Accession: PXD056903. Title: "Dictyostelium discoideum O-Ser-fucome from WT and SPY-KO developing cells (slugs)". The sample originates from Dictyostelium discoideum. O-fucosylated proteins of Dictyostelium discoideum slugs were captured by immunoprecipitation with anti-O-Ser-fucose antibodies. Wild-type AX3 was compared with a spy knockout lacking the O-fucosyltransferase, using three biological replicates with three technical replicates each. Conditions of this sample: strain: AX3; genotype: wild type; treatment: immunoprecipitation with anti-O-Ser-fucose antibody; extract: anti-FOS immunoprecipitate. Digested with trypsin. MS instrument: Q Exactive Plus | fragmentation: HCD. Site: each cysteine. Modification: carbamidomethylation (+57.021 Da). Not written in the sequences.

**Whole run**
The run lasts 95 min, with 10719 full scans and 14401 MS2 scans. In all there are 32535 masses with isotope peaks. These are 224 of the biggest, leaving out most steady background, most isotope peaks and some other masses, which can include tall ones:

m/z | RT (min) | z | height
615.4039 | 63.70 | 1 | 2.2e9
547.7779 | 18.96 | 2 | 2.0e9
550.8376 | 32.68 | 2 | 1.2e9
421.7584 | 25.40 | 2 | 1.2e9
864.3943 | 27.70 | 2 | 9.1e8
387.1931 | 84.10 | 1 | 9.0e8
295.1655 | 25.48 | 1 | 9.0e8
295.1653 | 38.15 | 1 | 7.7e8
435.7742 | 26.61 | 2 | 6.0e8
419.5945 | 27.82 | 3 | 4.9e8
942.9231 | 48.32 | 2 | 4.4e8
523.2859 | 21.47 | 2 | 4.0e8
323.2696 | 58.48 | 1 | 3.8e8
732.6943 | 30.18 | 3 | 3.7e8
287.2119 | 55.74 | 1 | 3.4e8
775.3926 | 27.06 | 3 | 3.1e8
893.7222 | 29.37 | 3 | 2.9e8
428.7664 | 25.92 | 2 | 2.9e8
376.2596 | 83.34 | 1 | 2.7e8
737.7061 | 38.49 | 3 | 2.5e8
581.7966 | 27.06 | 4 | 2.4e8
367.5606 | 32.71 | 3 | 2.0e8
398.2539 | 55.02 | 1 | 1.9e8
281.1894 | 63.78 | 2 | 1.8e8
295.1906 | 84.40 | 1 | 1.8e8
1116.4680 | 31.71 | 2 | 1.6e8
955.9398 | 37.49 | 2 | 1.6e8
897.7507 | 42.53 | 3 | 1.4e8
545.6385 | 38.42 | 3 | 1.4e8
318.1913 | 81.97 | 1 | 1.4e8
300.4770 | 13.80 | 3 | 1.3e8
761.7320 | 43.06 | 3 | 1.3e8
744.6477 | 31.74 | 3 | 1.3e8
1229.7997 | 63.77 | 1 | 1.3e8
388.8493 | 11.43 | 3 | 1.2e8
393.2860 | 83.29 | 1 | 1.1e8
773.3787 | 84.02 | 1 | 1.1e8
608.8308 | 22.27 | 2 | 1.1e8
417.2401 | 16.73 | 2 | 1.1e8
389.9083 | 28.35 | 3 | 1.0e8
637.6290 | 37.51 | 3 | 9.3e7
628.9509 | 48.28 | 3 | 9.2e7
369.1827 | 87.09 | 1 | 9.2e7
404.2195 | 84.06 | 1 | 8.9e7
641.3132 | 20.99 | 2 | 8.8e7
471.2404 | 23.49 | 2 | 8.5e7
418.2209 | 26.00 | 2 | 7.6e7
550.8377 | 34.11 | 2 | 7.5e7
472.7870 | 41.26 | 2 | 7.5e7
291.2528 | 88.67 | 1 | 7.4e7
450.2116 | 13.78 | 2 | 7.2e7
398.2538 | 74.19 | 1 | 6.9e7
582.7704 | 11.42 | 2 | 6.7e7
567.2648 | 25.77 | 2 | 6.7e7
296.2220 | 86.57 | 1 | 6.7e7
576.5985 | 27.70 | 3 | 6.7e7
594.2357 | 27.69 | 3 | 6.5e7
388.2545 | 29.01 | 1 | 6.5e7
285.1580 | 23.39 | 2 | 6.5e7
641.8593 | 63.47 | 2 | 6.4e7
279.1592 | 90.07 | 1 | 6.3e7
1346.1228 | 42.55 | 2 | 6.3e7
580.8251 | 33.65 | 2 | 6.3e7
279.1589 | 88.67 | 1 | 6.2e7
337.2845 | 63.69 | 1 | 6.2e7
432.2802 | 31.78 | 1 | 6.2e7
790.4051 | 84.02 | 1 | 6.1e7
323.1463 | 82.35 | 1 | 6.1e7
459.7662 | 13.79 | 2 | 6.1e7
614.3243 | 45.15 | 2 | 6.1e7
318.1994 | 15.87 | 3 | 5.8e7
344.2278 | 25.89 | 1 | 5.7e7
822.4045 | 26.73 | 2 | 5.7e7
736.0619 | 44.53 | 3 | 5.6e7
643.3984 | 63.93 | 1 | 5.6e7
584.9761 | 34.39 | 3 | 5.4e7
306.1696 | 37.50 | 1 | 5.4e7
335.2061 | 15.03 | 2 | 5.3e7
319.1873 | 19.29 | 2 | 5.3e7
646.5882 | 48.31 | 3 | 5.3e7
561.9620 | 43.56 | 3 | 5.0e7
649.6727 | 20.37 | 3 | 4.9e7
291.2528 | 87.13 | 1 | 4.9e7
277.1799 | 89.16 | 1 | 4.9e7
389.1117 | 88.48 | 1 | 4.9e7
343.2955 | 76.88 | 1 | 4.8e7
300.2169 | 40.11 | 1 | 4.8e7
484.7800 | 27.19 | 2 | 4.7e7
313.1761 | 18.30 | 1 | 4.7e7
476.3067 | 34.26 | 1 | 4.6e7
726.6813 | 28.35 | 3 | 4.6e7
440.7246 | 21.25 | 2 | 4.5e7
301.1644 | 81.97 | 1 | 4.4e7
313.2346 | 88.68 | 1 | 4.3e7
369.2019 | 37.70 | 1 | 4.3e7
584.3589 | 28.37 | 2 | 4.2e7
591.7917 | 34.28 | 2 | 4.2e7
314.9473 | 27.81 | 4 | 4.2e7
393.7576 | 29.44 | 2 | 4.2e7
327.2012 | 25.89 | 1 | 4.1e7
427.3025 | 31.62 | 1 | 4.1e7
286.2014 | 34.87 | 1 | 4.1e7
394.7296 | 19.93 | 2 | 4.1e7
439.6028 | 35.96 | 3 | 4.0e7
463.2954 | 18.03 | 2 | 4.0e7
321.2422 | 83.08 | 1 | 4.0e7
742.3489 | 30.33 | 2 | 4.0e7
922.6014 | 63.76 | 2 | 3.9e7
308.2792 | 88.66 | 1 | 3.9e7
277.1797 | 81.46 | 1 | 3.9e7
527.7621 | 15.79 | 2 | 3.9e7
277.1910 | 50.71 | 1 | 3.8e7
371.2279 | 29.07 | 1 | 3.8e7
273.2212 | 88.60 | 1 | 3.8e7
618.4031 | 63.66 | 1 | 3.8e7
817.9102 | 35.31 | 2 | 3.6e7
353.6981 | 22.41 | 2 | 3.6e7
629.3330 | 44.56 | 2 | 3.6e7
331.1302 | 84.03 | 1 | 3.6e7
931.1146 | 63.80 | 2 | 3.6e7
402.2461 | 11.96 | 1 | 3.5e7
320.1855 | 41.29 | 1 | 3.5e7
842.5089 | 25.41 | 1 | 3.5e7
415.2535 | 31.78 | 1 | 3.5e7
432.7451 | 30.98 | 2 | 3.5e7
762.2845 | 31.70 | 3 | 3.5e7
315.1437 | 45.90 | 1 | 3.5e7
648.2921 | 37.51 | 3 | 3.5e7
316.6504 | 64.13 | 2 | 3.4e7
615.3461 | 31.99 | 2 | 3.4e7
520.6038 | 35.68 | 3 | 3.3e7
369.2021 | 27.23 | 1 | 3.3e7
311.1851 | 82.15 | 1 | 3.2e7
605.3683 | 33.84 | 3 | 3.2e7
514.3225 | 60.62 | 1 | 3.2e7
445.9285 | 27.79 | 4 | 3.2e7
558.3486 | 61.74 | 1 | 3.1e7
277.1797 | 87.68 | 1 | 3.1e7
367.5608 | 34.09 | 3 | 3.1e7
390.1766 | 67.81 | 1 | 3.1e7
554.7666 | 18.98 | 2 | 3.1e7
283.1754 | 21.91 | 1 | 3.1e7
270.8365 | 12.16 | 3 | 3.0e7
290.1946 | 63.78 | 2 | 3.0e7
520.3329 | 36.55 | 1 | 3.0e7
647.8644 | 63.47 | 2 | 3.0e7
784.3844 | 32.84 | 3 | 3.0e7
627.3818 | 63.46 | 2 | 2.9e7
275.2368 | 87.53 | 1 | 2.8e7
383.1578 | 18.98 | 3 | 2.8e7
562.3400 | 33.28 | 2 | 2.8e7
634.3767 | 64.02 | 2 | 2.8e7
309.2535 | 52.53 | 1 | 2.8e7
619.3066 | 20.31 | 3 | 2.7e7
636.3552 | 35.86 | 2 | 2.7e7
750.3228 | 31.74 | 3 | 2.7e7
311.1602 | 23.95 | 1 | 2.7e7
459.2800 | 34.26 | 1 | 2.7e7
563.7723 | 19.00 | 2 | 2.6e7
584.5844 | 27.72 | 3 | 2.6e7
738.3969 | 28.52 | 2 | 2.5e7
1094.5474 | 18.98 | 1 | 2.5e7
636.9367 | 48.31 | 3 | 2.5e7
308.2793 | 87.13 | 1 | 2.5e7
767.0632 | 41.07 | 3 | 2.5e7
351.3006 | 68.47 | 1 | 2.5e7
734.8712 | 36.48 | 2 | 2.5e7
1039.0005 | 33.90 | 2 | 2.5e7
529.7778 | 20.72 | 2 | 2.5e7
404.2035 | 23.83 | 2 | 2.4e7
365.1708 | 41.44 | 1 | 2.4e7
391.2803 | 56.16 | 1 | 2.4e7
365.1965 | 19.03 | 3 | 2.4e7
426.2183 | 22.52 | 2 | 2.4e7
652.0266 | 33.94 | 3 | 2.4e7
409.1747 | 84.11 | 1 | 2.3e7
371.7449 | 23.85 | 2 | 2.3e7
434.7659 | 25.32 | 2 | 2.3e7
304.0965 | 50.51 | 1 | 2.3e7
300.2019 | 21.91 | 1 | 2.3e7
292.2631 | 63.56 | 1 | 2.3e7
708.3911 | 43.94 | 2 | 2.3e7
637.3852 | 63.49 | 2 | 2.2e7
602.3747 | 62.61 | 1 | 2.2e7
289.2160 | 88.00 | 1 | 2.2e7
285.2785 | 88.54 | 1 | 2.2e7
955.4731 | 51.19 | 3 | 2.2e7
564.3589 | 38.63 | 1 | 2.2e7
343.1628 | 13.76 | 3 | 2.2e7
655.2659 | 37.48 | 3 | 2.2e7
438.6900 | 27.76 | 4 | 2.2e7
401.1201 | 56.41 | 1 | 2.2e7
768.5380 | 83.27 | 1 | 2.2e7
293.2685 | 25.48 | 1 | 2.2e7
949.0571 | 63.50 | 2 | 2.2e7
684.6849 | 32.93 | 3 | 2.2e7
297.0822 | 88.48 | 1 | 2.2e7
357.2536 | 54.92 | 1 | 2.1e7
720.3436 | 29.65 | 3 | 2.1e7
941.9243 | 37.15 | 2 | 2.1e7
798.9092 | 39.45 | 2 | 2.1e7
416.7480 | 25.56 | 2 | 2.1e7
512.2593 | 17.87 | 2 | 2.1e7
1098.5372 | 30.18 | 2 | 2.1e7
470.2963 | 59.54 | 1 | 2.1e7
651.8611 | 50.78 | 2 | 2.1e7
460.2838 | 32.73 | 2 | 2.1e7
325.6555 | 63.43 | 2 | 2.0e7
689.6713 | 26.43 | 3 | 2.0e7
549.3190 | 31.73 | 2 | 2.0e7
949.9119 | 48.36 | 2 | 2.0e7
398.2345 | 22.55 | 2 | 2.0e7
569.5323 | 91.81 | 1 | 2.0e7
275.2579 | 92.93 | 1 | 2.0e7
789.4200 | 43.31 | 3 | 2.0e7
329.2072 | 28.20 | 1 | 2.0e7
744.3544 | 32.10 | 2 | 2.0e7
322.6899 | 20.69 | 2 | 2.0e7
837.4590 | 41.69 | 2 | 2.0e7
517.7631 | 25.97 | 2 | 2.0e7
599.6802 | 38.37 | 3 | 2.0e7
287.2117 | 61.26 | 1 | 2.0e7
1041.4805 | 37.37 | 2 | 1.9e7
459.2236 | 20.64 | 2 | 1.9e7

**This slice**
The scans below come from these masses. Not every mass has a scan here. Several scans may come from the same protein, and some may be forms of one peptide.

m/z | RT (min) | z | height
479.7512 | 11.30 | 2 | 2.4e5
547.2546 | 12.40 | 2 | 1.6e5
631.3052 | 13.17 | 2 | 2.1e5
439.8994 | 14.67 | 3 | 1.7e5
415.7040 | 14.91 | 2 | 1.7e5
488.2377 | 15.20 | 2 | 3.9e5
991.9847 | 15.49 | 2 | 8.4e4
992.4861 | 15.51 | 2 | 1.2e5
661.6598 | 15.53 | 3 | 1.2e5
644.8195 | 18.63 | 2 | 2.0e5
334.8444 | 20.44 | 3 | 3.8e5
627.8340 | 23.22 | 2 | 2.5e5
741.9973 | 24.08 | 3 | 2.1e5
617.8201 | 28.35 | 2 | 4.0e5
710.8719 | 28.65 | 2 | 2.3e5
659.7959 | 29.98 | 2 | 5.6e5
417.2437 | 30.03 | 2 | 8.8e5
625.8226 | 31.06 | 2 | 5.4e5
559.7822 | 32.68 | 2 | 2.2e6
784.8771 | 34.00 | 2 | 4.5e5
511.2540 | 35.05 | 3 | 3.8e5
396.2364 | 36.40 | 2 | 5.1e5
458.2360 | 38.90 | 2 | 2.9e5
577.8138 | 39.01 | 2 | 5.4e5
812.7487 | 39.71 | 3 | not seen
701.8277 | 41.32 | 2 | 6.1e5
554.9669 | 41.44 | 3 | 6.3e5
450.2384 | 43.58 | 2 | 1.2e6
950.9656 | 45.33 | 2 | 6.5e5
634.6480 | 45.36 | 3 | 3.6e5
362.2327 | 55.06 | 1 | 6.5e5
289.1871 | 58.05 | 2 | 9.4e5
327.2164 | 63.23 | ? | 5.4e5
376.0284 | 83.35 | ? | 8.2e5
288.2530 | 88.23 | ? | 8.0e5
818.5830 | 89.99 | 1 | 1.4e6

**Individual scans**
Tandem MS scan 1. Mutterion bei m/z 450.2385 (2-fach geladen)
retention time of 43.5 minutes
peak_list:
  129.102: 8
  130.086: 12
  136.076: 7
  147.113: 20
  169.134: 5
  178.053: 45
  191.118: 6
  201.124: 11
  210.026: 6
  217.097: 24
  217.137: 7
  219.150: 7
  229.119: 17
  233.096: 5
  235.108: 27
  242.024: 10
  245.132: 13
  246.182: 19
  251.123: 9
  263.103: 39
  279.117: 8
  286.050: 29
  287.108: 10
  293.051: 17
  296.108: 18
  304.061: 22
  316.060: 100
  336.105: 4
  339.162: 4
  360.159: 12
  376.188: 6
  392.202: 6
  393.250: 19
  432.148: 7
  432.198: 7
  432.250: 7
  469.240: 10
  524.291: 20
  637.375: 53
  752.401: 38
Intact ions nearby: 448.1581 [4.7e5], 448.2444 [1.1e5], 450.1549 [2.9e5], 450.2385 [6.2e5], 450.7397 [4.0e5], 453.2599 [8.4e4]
Peak assignments:
ion	m/z
y(1)	147.11
y(2)	246.18
y(3)	393.25
y(4)	524.29
y(5)	637.38
y(6)	752.40
b(2)	263.10
b(3)	376.19
y(1)-H2O	129.10
y(1)-NH3	130.09
a(2)	235.11
DLM internal	360.16
LMF internal	392.20
ID: FDLMFVK, 0.99
Protein: Tubulin alpha chain (tubA, P32255)

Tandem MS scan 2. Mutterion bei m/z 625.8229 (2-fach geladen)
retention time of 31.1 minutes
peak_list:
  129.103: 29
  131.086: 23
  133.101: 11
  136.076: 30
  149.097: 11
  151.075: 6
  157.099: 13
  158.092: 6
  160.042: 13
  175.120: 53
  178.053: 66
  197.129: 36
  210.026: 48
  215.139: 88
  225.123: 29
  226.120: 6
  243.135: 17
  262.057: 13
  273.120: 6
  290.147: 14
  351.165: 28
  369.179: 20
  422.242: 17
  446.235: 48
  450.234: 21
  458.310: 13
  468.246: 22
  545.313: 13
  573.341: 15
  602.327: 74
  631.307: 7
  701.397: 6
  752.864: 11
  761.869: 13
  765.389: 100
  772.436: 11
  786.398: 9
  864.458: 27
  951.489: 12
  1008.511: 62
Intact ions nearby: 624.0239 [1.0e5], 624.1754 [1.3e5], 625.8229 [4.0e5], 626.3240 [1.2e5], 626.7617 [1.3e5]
Peak assignments:
ion	m/z
y(1)	175.12
y(2)	290.15
y(4)	446.24
y(6)	602.33
y(7)	765.39
y(8)	864.46
y(9)	951.49
y(10)	1008.51
b(2)	243.14
y(1)-NH3	158.09
y(2)-NH3	273.12
b(2)-H2O	225.12
b(4)-H2O	369.18
b(5)-H2O	468.25
b(6)-H2O	631.31
a(2)	215.14
imm. Y	136.08
ID: EIGSVYGVGVDR, 0.99
Protein: Colossin-D (colD, Q54NU3)

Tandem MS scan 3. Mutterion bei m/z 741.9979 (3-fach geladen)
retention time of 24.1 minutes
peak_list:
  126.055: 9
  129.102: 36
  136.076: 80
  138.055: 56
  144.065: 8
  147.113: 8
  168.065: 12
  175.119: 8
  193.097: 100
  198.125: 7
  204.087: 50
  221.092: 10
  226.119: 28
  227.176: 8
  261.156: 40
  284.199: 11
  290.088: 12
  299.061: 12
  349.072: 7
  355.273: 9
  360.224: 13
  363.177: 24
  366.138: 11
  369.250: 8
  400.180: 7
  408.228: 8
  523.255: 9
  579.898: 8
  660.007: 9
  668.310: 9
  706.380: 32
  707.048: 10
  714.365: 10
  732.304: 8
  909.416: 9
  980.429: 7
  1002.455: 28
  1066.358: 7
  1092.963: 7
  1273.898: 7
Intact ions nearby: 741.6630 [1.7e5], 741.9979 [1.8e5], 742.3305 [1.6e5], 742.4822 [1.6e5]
Peak assignments:
ion	m/z
y(1)	147.11
y(2)	261.16
y(3)	408.23
y(4)	523.26
y(8)	980.43
b(2)	221.09
y(1)-H2O	129.10
a(2)	193.10
PQH internal	363.18
imm. Y	136.08
ID: GYPQHPQQGYSAEEQDFNK with an M+1 precursor, 0.85; else another sequence or form, 0.15
Protein: RNA polymerase II degradation factor 1 (DDB_G0270388, Q55BS4)

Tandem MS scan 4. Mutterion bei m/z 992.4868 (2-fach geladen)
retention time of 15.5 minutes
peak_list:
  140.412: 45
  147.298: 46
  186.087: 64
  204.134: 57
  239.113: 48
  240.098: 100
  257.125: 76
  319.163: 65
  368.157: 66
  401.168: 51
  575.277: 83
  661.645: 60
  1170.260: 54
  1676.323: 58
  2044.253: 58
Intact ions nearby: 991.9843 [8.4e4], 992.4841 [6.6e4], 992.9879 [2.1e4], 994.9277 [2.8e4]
Peak assignments:
ion	m/z
y(2)	204.13
y(3)	319.16
y(5)	575.28
b(2)	186.09
ID: GQQQQQQQQVQVQQDGK with an M+1 precursor, 0.90
Protein: RNA polymerase II degradation factor 1 (DDB_G0270388, Q55BS4)

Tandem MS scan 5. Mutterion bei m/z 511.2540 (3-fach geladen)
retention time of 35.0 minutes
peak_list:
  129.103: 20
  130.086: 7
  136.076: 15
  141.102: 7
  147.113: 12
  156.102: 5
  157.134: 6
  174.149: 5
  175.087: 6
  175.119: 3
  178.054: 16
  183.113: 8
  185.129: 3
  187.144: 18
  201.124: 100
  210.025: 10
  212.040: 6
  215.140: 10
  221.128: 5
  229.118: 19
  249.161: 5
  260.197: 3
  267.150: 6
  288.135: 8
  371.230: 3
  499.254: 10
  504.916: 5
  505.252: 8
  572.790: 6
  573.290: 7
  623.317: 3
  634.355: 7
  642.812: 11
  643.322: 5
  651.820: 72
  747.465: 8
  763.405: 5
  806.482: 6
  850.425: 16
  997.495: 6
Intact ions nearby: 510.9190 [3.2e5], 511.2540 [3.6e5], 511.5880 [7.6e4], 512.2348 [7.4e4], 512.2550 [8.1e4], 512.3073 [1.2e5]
Peak assignments:
ion	m/z
y(1)	147.11
y(6)	634.36
y(7)	763.41
y(8)	850.43
y(9)	997.50
y(9)^2	499.25
y(10)^2	572.79
y(11)^2	623.32
y(12)^2	651.82
b(2)	229.12
y(1)-H2O	129.10
y(1)-NH3	130.09
y(12)-H2O^2	642.81
a(2)	201.12
parent-H2O^3	504.92
parent-NH3^3	505.25
y(10)^2 isotope	573.29
ID: DLGTFFSESTNGKK with an M+1 precursor, 0.99
Protein: Tubulin alpha chain (tubA, P32255)

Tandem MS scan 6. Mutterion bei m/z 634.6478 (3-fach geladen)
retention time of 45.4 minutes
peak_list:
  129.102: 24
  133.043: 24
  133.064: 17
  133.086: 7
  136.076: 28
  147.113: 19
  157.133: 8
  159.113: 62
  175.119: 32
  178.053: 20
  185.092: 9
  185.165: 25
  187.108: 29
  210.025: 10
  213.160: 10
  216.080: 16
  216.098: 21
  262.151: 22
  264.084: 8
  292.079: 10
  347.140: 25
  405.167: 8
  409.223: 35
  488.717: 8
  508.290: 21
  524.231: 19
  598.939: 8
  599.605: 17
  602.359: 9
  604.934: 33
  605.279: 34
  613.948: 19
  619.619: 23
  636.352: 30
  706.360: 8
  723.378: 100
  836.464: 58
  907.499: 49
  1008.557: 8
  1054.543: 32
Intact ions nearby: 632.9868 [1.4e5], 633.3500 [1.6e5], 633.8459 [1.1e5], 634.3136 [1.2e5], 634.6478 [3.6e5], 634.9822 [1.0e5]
Peak assignments:
ion	m/z
y(1)	175.12
y(2)	262.15
y(3)	409.22
y(4)	508.29
y(5)	636.35
y(6)	723.38
y(7)	836.46
y(8)	907.50
y(9)	1008.56
b(2)	187.11
b(3)	347.14
y(6)-NH3	706.36
a(2)	159.11
NT internal	216.10
CM-CO internal	264.08
CM internal	292.08
imm. C(cam)	133.04
ID: SVCMLSNTTAISQVFSR with an M+1 precursor, 0.99
Protein: Tubulin alpha chain (tubA, P32255)

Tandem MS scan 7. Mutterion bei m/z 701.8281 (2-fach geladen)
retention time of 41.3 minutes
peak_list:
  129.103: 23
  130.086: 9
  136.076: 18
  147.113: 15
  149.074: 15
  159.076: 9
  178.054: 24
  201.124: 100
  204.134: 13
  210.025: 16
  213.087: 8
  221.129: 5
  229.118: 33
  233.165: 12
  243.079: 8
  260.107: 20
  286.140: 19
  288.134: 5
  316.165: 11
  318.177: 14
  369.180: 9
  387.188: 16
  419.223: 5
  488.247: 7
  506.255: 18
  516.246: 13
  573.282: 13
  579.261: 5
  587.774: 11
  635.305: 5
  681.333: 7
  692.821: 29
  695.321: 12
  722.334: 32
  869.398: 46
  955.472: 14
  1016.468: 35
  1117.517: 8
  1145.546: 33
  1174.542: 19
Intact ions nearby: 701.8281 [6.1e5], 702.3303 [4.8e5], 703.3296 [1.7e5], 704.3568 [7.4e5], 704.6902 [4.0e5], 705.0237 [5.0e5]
Peak assignments:
ion	m/z
y(1)	147.11
y(2)	204.13
y(3)	318.18
y(4)	419.22
y(5)	506.26
y(6)	635.31
y(7)	722.33
y(8)	869.40
y(9)	1016.47
y(10)	1117.52
y(11)	1174.54
y(11)^2	587.77
b(2)	229.12
b(3)	286.14
b(4)	387.19
y(1)-H2O	129.10
y(1)-NH3	130.09
y(5)-H2O	488.25
y(11)-NH3^2	579.26
b(4)-H2O	369.18
b(5)-H2O	516.25
a(2)	201.12
parent-H2O^2	692.82
GT internal	159.08
ID: DLGTFFSESTNGK, 0.99
Protein: Tubulin alpha chain (tubA, P32255)

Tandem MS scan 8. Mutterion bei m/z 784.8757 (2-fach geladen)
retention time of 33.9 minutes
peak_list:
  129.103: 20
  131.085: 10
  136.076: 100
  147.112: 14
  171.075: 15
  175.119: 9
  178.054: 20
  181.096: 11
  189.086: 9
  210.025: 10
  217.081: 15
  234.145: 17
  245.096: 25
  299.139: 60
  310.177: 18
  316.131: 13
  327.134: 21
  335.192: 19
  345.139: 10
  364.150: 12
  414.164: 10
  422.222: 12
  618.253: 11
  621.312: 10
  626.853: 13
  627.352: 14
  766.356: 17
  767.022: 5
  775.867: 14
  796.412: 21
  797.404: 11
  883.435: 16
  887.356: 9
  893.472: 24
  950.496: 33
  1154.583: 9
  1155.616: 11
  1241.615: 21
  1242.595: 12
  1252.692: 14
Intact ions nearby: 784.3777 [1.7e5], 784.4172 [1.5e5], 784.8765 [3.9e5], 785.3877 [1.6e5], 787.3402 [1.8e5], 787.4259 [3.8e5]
Peak assignments:
ion	m/z
y(1)	147.11
y(2)	310.18
y(8)	796.41
y(9)	893.47
y(10)	950.50
y(12)	1154.58
y(13)	1241.62
y(13)^2	621.31
b(2)	327.13
b(3)	414.16
b(5)	618.25
y(1)-H2O	129.10
a(2)	299.14
parent-NH3^2	775.87
imm. Y	136.08
ID: YYSGFGPSGTGAIYK with an M+1 precursor, 0.99
Protein: Colossin-D (colD, Q54NU3)

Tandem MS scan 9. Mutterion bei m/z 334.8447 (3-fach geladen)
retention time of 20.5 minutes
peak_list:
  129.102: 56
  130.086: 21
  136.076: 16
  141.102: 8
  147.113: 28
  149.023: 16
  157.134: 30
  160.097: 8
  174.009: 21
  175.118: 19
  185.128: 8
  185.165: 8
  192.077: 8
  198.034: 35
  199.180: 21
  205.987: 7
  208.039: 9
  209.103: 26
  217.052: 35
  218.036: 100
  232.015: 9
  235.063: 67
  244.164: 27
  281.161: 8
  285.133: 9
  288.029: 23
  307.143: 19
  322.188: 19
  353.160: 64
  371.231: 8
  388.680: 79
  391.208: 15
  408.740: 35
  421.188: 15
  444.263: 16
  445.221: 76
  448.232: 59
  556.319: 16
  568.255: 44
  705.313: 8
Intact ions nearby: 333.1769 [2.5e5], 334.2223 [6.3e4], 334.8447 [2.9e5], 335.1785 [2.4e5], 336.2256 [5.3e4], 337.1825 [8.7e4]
Peak assignments:
ion	m/z
y(1)	147.11
y(2)	307.14
y(3)	421.19
y(4)	568.26
y(5)	705.31
y(5)^2	353.16
y(6)^2	388.68
y(7)^2	445.22
y(1)-H2O	129.10
y(1)-NH3	130.09
a(2)	199.18
LAH internal	322.19
ID: LLAHFNCK, 0.99
Protein: Colossin-D (colD, Q54NU3)

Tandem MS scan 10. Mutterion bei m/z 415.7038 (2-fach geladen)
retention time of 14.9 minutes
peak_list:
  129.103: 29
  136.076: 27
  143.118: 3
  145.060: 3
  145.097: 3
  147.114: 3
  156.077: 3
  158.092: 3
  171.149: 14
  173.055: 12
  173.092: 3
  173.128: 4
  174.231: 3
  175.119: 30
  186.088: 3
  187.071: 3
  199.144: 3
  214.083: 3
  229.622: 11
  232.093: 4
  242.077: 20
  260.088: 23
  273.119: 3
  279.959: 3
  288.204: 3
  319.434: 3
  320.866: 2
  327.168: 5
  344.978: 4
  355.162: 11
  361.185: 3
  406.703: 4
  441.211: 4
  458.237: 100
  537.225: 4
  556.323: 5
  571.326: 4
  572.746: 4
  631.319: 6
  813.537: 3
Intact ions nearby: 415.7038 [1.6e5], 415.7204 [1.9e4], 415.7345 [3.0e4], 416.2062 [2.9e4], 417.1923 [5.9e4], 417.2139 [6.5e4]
Peak assignments:
ion	m/z
y(1)	175.12
y(3)	361.19
y(4)	458.24
y(4)^2	229.62
y(5)	571.33
b(2)	173.06
b(3)	260.09
y(1)-NH3	158.09
y(2)-NH3	273.12
y(4)-NH3	441.21
b(3)-H2O	242.08
b(4)-H2O	355.16
a(2)	145.06
a(3)	232.09
parent-H2O^2	406.70
AD internal	187.07
ID: DGSIPADR, 0.99
Protein: Tubulin alpha chain (tubA, P32255)

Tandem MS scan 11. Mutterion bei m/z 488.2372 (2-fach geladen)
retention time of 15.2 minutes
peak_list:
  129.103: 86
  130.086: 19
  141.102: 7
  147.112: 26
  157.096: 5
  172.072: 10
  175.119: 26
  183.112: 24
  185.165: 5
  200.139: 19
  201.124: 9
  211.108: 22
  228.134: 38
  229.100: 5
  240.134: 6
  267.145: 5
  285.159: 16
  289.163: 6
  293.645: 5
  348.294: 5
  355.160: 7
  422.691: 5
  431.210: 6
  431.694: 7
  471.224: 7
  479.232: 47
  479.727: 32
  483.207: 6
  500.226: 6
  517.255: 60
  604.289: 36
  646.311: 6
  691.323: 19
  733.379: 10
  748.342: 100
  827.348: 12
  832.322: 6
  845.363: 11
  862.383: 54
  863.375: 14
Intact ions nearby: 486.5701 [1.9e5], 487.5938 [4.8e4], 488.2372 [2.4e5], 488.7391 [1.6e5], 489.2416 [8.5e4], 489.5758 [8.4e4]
Peak assignments:
ion	m/z
y(1)	175.12
y(2)	289.16
y(4)	517.26
y(5)	604.29
y(6)	691.32
y(7)	748.34
y(8)	862.38
y(8)^2	431.69
b(2)	228.13
b(3)	285.16
y(4)-NH3	500.23
y(5)-H2O^2	293.65
y(8)-NH3	845.36
y(8)-H2O^2	422.69
b(2)-NH3	211.11
b(3)-H2O	267.15
b(4)-NH3	355.16
a(2)	200.14
parent-H2O^2	479.23
parent-NH3^2	479.73
NG internal	172.07
PM internal	229.10
ID: INGSSPMNR, 0.99
Protein: RNA polymerase II degradation factor 1 (DDB_G0270388, Q55BS4)

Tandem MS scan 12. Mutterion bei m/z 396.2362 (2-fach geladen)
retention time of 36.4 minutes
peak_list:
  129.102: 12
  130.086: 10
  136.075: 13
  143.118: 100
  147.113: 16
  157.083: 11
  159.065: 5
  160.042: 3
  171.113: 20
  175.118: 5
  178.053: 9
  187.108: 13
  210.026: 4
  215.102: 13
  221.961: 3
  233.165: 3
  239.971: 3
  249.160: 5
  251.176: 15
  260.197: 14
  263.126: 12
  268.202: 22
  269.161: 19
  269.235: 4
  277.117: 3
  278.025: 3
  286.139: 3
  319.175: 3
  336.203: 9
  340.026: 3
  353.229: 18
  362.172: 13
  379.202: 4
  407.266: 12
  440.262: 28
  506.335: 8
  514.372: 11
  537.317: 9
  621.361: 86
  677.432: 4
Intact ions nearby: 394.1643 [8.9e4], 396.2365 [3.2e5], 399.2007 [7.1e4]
Peak assignments:
ion	m/z
y(1)	147.11
y(2)	260.20
y(3)	407.27
y(4)	506.34
y(5)	621.36
b(2)	171.11
b(3)	286.14
y(1)-H2O	129.10
y(1)-NH3	130.09
a(2)	143.12
DV-CO internal	187.11
DV internal	215.10
DVF internal	362.17
ID: GIDVFLK, 0.90
Protein: C3H1-type domain-containing protein (DDB_G0290947, Q54FE2)

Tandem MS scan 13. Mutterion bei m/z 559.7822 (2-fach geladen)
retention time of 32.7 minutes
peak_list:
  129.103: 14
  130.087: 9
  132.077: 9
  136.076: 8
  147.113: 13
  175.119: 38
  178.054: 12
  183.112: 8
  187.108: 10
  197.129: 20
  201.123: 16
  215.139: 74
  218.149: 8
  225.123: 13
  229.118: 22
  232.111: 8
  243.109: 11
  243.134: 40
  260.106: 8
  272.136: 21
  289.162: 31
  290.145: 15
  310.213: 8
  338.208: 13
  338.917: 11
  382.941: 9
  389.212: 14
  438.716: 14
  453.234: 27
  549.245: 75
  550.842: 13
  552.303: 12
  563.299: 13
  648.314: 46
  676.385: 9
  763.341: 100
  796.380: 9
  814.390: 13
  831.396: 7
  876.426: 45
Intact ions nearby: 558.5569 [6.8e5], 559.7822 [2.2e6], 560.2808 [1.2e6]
Peak assignments:
ion	m/z
y(1)	175.12
y(2)	290.15
y(3)	389.21
y(4)	549.25
y(5)	648.31
y(6)	763.34
y(7)	876.43
y(7)^2	438.72
b(2)	243.13
y(2)-H2O	272.14
b(2)-H2O	225.12
b(3)-H2O	338.21
b(4)-H2O	453.23
b(5)-H2O	552.30
a(2)	215.14
ID-CO internal	201.12
ID internal	229.12
VC-CO internal	232.11
VC internal	260.11
ID: ELIDVCVDR, 0.90
Protein: Tubulin alpha chain (tubA, P32255)

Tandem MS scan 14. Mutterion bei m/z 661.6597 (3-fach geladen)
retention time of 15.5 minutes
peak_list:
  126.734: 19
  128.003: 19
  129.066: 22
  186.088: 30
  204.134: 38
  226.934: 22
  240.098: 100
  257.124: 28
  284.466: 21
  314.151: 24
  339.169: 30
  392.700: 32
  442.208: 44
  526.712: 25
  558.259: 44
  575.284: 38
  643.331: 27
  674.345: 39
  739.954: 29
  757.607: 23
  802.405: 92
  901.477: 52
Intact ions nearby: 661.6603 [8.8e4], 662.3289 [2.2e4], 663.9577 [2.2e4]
Peak assignments:
ion	m/z
y(2)	204.13
y(5)	575.28
y(6)	674.35
y(7)	802.41
y(8)	901.48
y(11)^2	643.33
b(2)	186.09
b(3)	314.15
b(4)	442.21
y(5)-NH3	558.26
y(7)-H2O^2	392.70
QQ internal	257.12
ID: GQQQQQQQQVQVQQDGK, 0.99
Protein: RNA polymerase II degradation factor 1 (DDB_G0270388, Q55BS4)

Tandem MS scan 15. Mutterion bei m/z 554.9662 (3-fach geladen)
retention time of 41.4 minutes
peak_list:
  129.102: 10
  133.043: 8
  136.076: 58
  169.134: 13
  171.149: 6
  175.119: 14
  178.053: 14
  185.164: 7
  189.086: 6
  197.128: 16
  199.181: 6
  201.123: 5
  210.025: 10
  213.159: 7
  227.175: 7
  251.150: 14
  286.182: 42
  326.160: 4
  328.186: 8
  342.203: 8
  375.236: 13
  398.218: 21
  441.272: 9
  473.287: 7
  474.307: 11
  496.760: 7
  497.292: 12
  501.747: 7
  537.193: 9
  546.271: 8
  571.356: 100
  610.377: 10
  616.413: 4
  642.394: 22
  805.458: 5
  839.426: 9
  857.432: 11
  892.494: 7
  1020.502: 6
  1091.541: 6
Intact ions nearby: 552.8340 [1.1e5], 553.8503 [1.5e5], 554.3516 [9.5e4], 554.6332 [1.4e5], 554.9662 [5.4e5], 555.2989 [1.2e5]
Peak assignments:
ion	m/z
y(1)	175.12
y(3)	375.24
y(4)	474.31
y(5)	571.36
y(5)^2	286.18
y(6)	642.39
y(7)	805.46
y(8)	892.49
b(2)	251.15
b(3)	398.22
b(4)	497.29
b(5)	610.38
b(7)	857.43
b(8)	1020.50
b(9)	1091.54
b(9)^2	546.27
b(7)-H2O	839.43
b(8)-H2O^2	501.75
PV-CO internal	169.13
VL-CO internal	185.16
PV internal	197.13
IS internal	201.12
VL internal	213.16
imm. C(cam)	133.04
imm. Y	136.08
ID: LHFVLCSYAPVISR with an M+1 precursor, 0.99
Protein: Tubulin alpha chain (tubA, P32255)

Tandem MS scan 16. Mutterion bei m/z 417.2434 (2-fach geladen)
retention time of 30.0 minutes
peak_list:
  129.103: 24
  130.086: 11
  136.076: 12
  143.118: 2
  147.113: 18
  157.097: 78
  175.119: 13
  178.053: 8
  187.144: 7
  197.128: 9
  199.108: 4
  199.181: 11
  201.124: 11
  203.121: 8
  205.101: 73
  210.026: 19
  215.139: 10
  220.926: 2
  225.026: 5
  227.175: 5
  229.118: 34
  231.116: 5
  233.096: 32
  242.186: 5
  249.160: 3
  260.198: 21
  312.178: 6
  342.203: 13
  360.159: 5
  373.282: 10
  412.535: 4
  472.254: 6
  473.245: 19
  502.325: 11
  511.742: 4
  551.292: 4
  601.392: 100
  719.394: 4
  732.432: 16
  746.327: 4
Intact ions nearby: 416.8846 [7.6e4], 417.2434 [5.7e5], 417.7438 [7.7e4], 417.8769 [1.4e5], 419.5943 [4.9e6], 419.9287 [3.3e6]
Peak assignments:
ion	m/z
y(1)	147.11
y(2)	260.20
y(3)	373.28
y(4)	502.33
y(5)	601.39
y(6)	732.43
b(2)	233.10
y(1)-H2O	129.10
y(1)-NH3	130.09
y(2)-H2O	242.19
a(2)	205.10
IL-CO internal	199.18
VE-CO internal	201.12
MV-CO internal	203.12
IL internal	227.18
VE internal	229.12
MV internal	231.12
VEI internal	342.20
MVE internal	360.16
MVEI internal	473.25
ID: TMVEILK, 0.98
Protein: RNA polymerase II degradation factor 1 (DDB_G0270388, Q55BS4)

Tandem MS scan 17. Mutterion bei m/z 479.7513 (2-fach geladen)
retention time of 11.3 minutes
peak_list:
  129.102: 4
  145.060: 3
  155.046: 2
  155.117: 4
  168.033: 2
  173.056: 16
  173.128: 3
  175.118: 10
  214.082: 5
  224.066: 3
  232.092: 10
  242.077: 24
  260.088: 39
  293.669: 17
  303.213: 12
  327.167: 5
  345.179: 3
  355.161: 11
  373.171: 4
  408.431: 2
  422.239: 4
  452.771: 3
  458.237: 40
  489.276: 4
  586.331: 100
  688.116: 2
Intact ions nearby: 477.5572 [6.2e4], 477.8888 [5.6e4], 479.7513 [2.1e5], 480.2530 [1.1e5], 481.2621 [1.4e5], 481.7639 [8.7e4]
Against scan 10, the neutral mass is about 128.10 Da heavier. The peaks in common include that scan's b(2) and b(3). Shifted by that mass, divided by the ion's charge: scan 10's y(1) to 303.21 (y(2) here), y(3) to 489.28 (y(4) here), y(4) to 586.33 (y(5) here), y(4)^2 to 293.67 (y(5)^2 here).
Peak assignments:
ion	m/z
y(2)	303.21
y(4)	489.28
y(5)	586.33
y(5)^2	293.67
y(8)^2	422.24
b(2)	173.06
b(3)	260.09
b(4)	373.17
y(1)-H2O	129.10
b(2)-H2O	155.05
b(3)-H2O	242.08
b(4)-H2O	355.16
a(2)	145.06
a(3)	232.09
a(4)	345.18
ID: DGSIPADRK, 0.99
Protein: Tubulin alpha chain (tubA, P32255)

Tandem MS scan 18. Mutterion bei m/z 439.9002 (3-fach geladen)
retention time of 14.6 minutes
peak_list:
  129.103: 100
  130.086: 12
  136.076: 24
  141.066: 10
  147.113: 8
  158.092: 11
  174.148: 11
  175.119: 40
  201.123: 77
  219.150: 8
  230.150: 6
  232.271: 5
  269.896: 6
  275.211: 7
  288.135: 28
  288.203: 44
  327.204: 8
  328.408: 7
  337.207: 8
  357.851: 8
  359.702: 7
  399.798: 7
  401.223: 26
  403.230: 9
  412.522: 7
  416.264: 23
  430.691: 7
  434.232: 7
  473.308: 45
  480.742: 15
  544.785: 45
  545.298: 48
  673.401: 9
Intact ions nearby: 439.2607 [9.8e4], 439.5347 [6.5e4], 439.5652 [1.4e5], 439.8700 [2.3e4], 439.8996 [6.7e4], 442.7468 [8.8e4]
Peak assignments:
ion	m/z
y(1)	175.12
y(2)	288.20
y(3)	416.26
y(4)	545.30
y(5)	673.40
y(5)^2	337.21
y(8)^2	480.74
y(9)^2	544.79
y(10)^3	401.22
y(1)-NH3	158.09
a(2)	201.12
ID: DIKDGDKEQLR with an M+1 precursor, 0.99
Protein: RNA polymerase II degradation factor 1 (DDB_G0270388, Q55BS4)

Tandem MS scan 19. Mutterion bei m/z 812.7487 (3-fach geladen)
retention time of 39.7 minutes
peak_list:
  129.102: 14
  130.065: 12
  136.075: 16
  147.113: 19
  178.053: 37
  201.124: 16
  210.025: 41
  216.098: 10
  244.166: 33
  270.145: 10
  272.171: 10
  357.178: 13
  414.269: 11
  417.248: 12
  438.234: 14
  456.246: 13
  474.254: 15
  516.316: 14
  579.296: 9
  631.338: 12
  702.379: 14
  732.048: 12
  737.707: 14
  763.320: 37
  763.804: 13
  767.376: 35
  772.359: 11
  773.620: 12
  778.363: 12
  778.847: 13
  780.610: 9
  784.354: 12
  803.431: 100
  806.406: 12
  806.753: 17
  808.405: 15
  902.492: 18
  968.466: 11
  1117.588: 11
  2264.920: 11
Peak assignments:
ion	m/z
y(1)	147.11
y(4)	417.25
y(5)	516.32
y(6)	631.34
y(7)	702.38
y(8)	803.43
y(9)	902.49
y(11)	1117.59
b(5)	474.25
y(1)-H2O	129.10
b(3)-H2O	270.15
b(4)-H2O	357.18
b(5)-H2O	456.25
parent-H2O^3	806.41
parent-NH3^3	806.75
ID: SSLSVVNTTLNDSNTVTADVAAQK with an M+1 precursor, 0.90
Protein: Inorganic pyrophosphatase (ppa1, Q54PV8)

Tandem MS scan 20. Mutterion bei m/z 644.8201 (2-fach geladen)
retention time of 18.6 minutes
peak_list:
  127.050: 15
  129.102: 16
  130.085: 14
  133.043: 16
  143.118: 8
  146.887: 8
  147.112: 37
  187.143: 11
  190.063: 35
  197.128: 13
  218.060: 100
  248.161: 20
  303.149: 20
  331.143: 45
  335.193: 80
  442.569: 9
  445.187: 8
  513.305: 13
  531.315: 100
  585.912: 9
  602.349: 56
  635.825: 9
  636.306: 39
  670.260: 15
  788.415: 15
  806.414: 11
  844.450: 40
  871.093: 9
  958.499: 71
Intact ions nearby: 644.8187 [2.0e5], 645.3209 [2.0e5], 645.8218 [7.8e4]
Peak assignments:
ion	m/z
y(1)	147.11
y(2)	248.16
y(3)	335.19
y(5)	531.32
y(6)	602.35
y(8)	844.45
y(9)	958.50
b(2)	218.06
b(3)	331.14
b(4)	445.19
y(1)-H2O	129.10
y(1)-NH3	130.09
y(5)-H2O	513.31
b(6)-NH3	670.26
a(1)	133.04
a(2)	190.06
a(3)	303.15
parent-NH3^2	636.31
PV internal	197.13
ID: CGINNQAPVSTK, 0.99
Protein: Tubulin alpha chain (tubA, P32255)

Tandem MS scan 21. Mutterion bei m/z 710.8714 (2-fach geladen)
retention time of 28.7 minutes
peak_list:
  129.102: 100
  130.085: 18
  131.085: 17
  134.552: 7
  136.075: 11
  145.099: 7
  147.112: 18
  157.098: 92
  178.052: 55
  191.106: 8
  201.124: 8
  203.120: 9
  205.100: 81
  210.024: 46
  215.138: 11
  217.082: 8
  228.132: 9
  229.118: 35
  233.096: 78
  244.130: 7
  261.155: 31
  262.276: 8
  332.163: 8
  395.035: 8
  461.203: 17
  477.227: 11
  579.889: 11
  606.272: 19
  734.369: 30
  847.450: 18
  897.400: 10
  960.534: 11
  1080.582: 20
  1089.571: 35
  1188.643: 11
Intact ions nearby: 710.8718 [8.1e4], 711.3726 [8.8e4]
Relative to scan 16, the neutral mass is about 587.26 Da heavier. Recurring here: that scan's b(2) and y(1). Moved by the same mass: that scan's y(2) to 847.45 (y(7) here), y(3) to 960.53 (y(8) here), y(4) to 1089.57 (y(9) here), y(5) to 1188.64 (y(10) here).
Peak assignments:
ion	m/z
y(1)	147.11
y(2)	261.16
y(4)	477.23
y(5)	606.27
y(6)	734.37
y(7)	847.45
y(8)	960.53
y(9)	1089.57
y(10)	1188.64
b(2)	233.10
b(3)	332.16
b(4)	461.20
y(1)-H2O	129.10
y(1)-NH3	130.09
y(2)-NH3	244.13
a(2)	205.10
VE-CO internal	201.12
ES internal	217.08
VE internal	229.12
ID: TMVEILKESENK, 0.99
Protein: RNA polymerase II degradation factor 1 (DDB_G0270388, Q55BS4)

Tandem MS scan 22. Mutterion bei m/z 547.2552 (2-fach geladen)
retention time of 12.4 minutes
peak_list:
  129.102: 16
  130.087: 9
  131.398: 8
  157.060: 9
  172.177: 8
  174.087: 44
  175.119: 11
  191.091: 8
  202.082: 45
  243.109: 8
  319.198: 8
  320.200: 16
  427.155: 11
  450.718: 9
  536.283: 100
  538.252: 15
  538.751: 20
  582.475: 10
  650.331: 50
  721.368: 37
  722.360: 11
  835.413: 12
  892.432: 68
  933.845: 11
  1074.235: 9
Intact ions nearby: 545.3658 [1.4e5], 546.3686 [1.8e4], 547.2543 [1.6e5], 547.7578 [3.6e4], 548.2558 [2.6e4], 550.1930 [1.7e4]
Peak assignments:
ion	m/z
y(1)	175.12
y(4)	536.28
y(5)	650.33
y(6)	721.37
y(7)	835.41
y(8)	892.43
b(2)	202.08
b(5)-NH3	427.16
a(2)	174.09
parent-H2O^2	538.25
parent-NH3^2	538.75
GNA internal	243.11
ID: NSGNANPTYR, 0.99
Protein: RNA polymerase II degradation factor 1 (DDB_G0270388, Q55BS4)

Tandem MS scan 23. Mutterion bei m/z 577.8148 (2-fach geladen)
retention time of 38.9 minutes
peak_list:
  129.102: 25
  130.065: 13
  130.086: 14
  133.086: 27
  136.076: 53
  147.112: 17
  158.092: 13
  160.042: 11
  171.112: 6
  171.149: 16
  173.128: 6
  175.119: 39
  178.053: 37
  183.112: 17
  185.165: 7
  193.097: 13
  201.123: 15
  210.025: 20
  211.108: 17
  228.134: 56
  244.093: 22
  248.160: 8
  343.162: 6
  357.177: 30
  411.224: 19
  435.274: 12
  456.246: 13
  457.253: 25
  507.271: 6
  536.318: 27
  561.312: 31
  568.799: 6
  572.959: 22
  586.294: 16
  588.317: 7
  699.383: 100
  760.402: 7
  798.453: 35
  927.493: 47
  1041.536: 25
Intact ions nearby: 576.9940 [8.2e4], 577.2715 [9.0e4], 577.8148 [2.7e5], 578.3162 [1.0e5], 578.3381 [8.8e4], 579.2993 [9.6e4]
Peak assignments:
ion	m/z
y(1)	175.12
y(3)	435.27
y(4)	536.32
y(5)	699.38
y(6)	798.45
y(7)	927.49
y(8)	1041.54
b(2)	228.13
b(3)	357.18
b(4)	456.25
y(1)-NH3	158.09
b(2)-NH3	211.11
NE internal	244.09
NEV internal	343.16
imm. Y	136.08
ID: INEVYTFLR, 0.99
Protein: Inorganic pyrophosphatase (ppa1, Q54PV8)

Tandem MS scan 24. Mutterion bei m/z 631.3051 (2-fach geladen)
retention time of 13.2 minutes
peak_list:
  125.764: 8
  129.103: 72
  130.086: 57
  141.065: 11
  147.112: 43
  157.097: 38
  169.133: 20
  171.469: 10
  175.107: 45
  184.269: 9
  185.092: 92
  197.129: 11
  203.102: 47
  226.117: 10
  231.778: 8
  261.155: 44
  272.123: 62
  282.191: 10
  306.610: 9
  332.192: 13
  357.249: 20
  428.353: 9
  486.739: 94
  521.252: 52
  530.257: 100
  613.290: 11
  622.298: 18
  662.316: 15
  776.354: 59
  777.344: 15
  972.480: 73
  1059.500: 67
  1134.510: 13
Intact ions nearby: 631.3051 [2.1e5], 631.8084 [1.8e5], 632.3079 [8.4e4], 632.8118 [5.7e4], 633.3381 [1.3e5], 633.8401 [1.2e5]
Peak assignments:
ion	m/z
y(1)	147.11
y(2)	261.16
y(3)	332.19
y(6)	662.32
y(7)	776.35
y(9)	972.48
y(9)^2	486.74
y(10)	1059.50
y(10)^2	530.26
b(2)	203.10
y(1)-H2O	129.10
y(1)-NH3	130.09
y(10)-H2O^2	521.25
b(2)-H2O	185.09
b(3)-H2O	272.12
a(2)	175.11
parent-H2O^2	622.30
PV-CO internal	169.13
PV internal	197.13
ID: TTSPVNDNTANK, 0.98
Protein: RNA polymerase II degradation factor 1 (DDB_G0270388, Q55BS4)

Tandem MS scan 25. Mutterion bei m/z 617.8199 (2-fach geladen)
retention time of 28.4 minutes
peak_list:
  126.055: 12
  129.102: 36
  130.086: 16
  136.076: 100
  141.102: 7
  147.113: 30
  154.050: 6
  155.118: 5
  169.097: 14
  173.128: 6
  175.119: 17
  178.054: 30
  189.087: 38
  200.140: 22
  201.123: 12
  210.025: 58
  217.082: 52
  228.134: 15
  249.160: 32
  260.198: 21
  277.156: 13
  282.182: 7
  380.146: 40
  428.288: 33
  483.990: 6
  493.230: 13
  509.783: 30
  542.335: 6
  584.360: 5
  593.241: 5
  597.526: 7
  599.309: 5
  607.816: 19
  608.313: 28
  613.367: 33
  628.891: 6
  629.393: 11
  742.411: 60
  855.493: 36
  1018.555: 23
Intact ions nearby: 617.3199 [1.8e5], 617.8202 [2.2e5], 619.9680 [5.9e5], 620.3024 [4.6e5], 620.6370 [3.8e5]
Peak assignments:
ion	m/z
y(1)	147.11
y(2)	260.20
y(4)	428.29
y(5)	542.34
y(6)	613.37
y(7)	742.41
y(8)	855.49
y(9)	1018.56
y(9)^2	509.78
b(2)	217.08
b(3)	380.15
b(4)	493.23
y(1)-H2O	129.10
y(1)-NH3	130.09
a(2)	189.09
PA-CO internal	141.10
PA internal	169.10
YL-CO internal	249.16
YL internal	277.16
PAL internal	282.18
imm. Y	136.08
ID: SEYLEANPALK, 0.99
Protein: Uncharacterized transmembrane protein DDB_G0283731 (DDB_G0283731, Q54QN4)

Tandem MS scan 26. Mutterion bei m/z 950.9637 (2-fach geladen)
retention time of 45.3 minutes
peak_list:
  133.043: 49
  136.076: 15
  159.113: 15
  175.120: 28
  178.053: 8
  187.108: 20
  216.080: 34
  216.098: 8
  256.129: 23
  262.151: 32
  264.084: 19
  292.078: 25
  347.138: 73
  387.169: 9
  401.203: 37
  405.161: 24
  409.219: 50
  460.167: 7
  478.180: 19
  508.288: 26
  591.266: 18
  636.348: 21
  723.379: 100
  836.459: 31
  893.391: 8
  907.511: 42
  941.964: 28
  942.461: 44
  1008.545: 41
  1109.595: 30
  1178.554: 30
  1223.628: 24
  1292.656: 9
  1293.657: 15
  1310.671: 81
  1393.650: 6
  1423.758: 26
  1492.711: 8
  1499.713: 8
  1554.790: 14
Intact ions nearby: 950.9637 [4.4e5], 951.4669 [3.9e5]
Peak assignments:
ion	m/z
y(1)	175.12
y(2)	262.15
y(3)	409.22
y(4)	508.29
y(5)	636.35
y(6)	723.38
y(7)	836.46
y(8)	907.51
y(9)	1008.55
y(10)	1109.60
y(11)	1223.63
y(12)	1310.67
y(13)	1423.76
y(14)	1554.79
b(2)	187.11
b(3)	347.14
b(4)	478.18
b(5)	591.27
b(8)	893.39
b(11)	1178.55
b(13)	1393.65
b(14)	1492.71
y(12)-H2O	1292.66
y(12)-NH3	1293.66
b(4)-H2O	460.17
a(2)	159.11
parent-H2O^2	941.96
parent-NH3^2	942.46
NT internal	216.10
CM-CO internal	264.08
CM internal	292.08
CML internal	405.16
imm. C(cam)	133.04
ID: SVCMLSNTTAISQVFSR, 0.99
Protein: Tubulin alpha chain (tubA, P32255)

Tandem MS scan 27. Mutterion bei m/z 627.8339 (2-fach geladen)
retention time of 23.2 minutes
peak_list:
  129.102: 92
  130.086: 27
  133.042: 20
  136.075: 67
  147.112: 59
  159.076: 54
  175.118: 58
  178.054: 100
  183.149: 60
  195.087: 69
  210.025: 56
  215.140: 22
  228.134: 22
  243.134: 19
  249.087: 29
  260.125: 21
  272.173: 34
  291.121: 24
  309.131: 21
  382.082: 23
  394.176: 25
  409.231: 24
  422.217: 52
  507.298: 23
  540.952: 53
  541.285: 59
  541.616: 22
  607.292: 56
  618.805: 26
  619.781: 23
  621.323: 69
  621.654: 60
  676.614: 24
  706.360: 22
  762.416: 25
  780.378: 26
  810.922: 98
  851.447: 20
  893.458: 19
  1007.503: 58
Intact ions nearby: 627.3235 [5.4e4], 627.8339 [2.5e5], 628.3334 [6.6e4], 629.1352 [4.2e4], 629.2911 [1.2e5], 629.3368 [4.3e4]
Peak assignments:
ion	m/z
y(1)	147.11
y(3)	394.18
y(6)	607.29
b(2)	195.09
b(3)	309.13
b(4)	422.22
b(8)	762.42
y(1)-H2O	129.10
y(1)-NH3	130.09
b(3)-H2O	291.12
IGG internal	228.13
imm. C(cam)	133.04
ID: HGNIIIGGVCSK, 0.99
Protein: Colossin-D (colD, Q54NU3)

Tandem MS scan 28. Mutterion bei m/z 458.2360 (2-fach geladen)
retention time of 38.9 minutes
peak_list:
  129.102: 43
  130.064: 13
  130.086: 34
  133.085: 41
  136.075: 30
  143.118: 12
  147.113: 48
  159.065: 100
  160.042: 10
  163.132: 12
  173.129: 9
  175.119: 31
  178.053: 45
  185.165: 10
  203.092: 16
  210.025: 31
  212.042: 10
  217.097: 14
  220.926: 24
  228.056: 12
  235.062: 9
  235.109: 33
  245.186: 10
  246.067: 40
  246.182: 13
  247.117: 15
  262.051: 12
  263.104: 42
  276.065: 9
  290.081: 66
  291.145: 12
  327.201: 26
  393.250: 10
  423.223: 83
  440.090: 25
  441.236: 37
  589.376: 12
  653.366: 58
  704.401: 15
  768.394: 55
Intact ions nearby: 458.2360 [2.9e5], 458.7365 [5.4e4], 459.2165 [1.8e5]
Relative to scan 1, this peptide measures about 16.00 Da heavier. Shared peaks include that scan's b(2), y(1), y(2) and y(3). Moved by the same mass: scan 1's y(5) to 653.37, y(6) to 768.39.
Peak assignments:
ion	m/z
y(1)	147.11
y(2)	246.18
y(3)	393.25
y(5)	653.37
y(6)	768.39
b(2)	263.10
y(1)-H2O	129.10
y(1)-NH3	130.09
y(5)-CH4SO	589.38
y(6)-CH4SO	704.40
a(2)	235.11
ID: FDLM[Oxidation]FVK, 0.99
Protein: Tubulin alpha chain (tubA, P32255)

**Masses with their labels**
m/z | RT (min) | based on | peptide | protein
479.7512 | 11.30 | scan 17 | DGSIPADRK | tubA
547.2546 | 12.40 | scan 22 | NSGNANPTYR | RNA polymerase II degradation factor 1 (Q55BS4)
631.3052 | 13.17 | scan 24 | TTSPVNDNTANK | RNA polymerase II degradation factor 1 (Q55BS4)
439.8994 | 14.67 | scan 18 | DIKDGDKEQLR with an M+1 precursor | RNA polymerase II degradation factor 1 (Q55BS4)
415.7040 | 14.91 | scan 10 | DGSIPADR | tubA
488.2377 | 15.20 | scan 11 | INGSSPMNR | RNA polymerase II degradation factor 1 (Q55BS4)
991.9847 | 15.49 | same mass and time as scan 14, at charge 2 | GQQQQQQQQVQVQQDGK | RNA polymerase II degradation factor 1 (Q55BS4)
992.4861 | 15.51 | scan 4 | GQQQQQQQQVQVQQDGK with an M+1 precursor | RNA polymerase II degradation factor 1 (Q55BS4)
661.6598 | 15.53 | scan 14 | GQQQQQQQQVQVQQDGK | RNA polymerase II degradation factor 1 (Q55BS4)
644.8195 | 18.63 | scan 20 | CGINNQAPVSTK | tubA
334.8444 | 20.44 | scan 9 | LLAHFNCK | colD
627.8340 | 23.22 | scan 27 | HGNIIIGGVCSK | colD
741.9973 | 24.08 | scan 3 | GYPQHPQQGYSAEEQDFNK with an M+1 precursor | RNA polymerase II degradation factor 1 (Q55BS4)
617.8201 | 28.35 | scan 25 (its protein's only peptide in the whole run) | SEYLEANPALK | DDB_G0283731 (rests on one peptide)
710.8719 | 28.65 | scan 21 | TMVEILKESENK | RNA polymerase II degradation factor 1 (Q55BS4)
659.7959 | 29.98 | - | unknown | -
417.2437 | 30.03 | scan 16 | TMVEILK | RNA polymerase II degradation factor 1 (Q55BS4)
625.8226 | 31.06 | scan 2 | EIGSVYGVGVDR | colD
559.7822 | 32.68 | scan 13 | ELIDVCVDR | tubA
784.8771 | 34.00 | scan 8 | YYSGFGPSGTGAIYK with an M+1 precursor | colD
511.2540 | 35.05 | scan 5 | DLGTFFSESTNGKK with an M+1 precursor | tubA
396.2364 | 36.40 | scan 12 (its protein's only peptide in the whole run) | GIDVFLK | C3H1-type domain-containing protein (Q54FE2) (rests on one peptide)
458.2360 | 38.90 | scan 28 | FDLM[Oxidation]FVK | tubA
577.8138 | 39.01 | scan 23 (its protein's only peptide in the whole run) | INEVYTFLR | ppa1 (rests on one peptide)
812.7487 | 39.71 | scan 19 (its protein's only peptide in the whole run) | SSLSVVNTTLNDSNTVTADVAAQK with an M+1 precursor | ppa1 (rests on one peptide)
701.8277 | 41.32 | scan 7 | DLGTFFSESTNGK | tubA
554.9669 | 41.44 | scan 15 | LHFVLCSYAPVISR with an M+1 precursor | tubA
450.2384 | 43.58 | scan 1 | FDLMFVK | tubA
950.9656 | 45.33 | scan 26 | SVCMLSNTTAISQVFSR | tubA
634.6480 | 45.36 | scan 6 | SVCMLSNTTAISQVFSR with an M+1 precursor | tubA
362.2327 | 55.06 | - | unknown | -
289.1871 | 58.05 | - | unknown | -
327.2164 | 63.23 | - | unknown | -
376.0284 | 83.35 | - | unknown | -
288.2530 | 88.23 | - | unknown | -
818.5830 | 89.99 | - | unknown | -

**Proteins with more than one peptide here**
- Scans 1, 5, 6, 7, 10, 13, 15, 17, 20, 26 and 28: 9 peptides of Tubulin alpha chain (tubA, P32255). These scans cover residues 34-42, 53-66, 119-127, 272-285, 362-373, 383-399 and 404-410 of its 457 residues.
- Scans 2, 8, 9 and 27: 4 peptides of Colossin-D (colD, Q54NU3). These scans cover residues 101-108, 547-558, 571-585 and 691-702 of its 925 residues.
- Scans 3, 4, 11, 14, 16, 18, 21, 22 and 24: 8 peptides of RNA polymerase II degradation factor 1 (DDB_G0270388, Q55BS4). These scans cover residues 120-130, 167-175, 237-248, 723-734, 738-764 and 825-843 of its 966 residues.
- Scans 19 and 23: 2 peptides of Inorganic pyrophosphatase (ppa1, Q54PV8). These scans cover residues 199-207 and 253-276 of its 279 residues.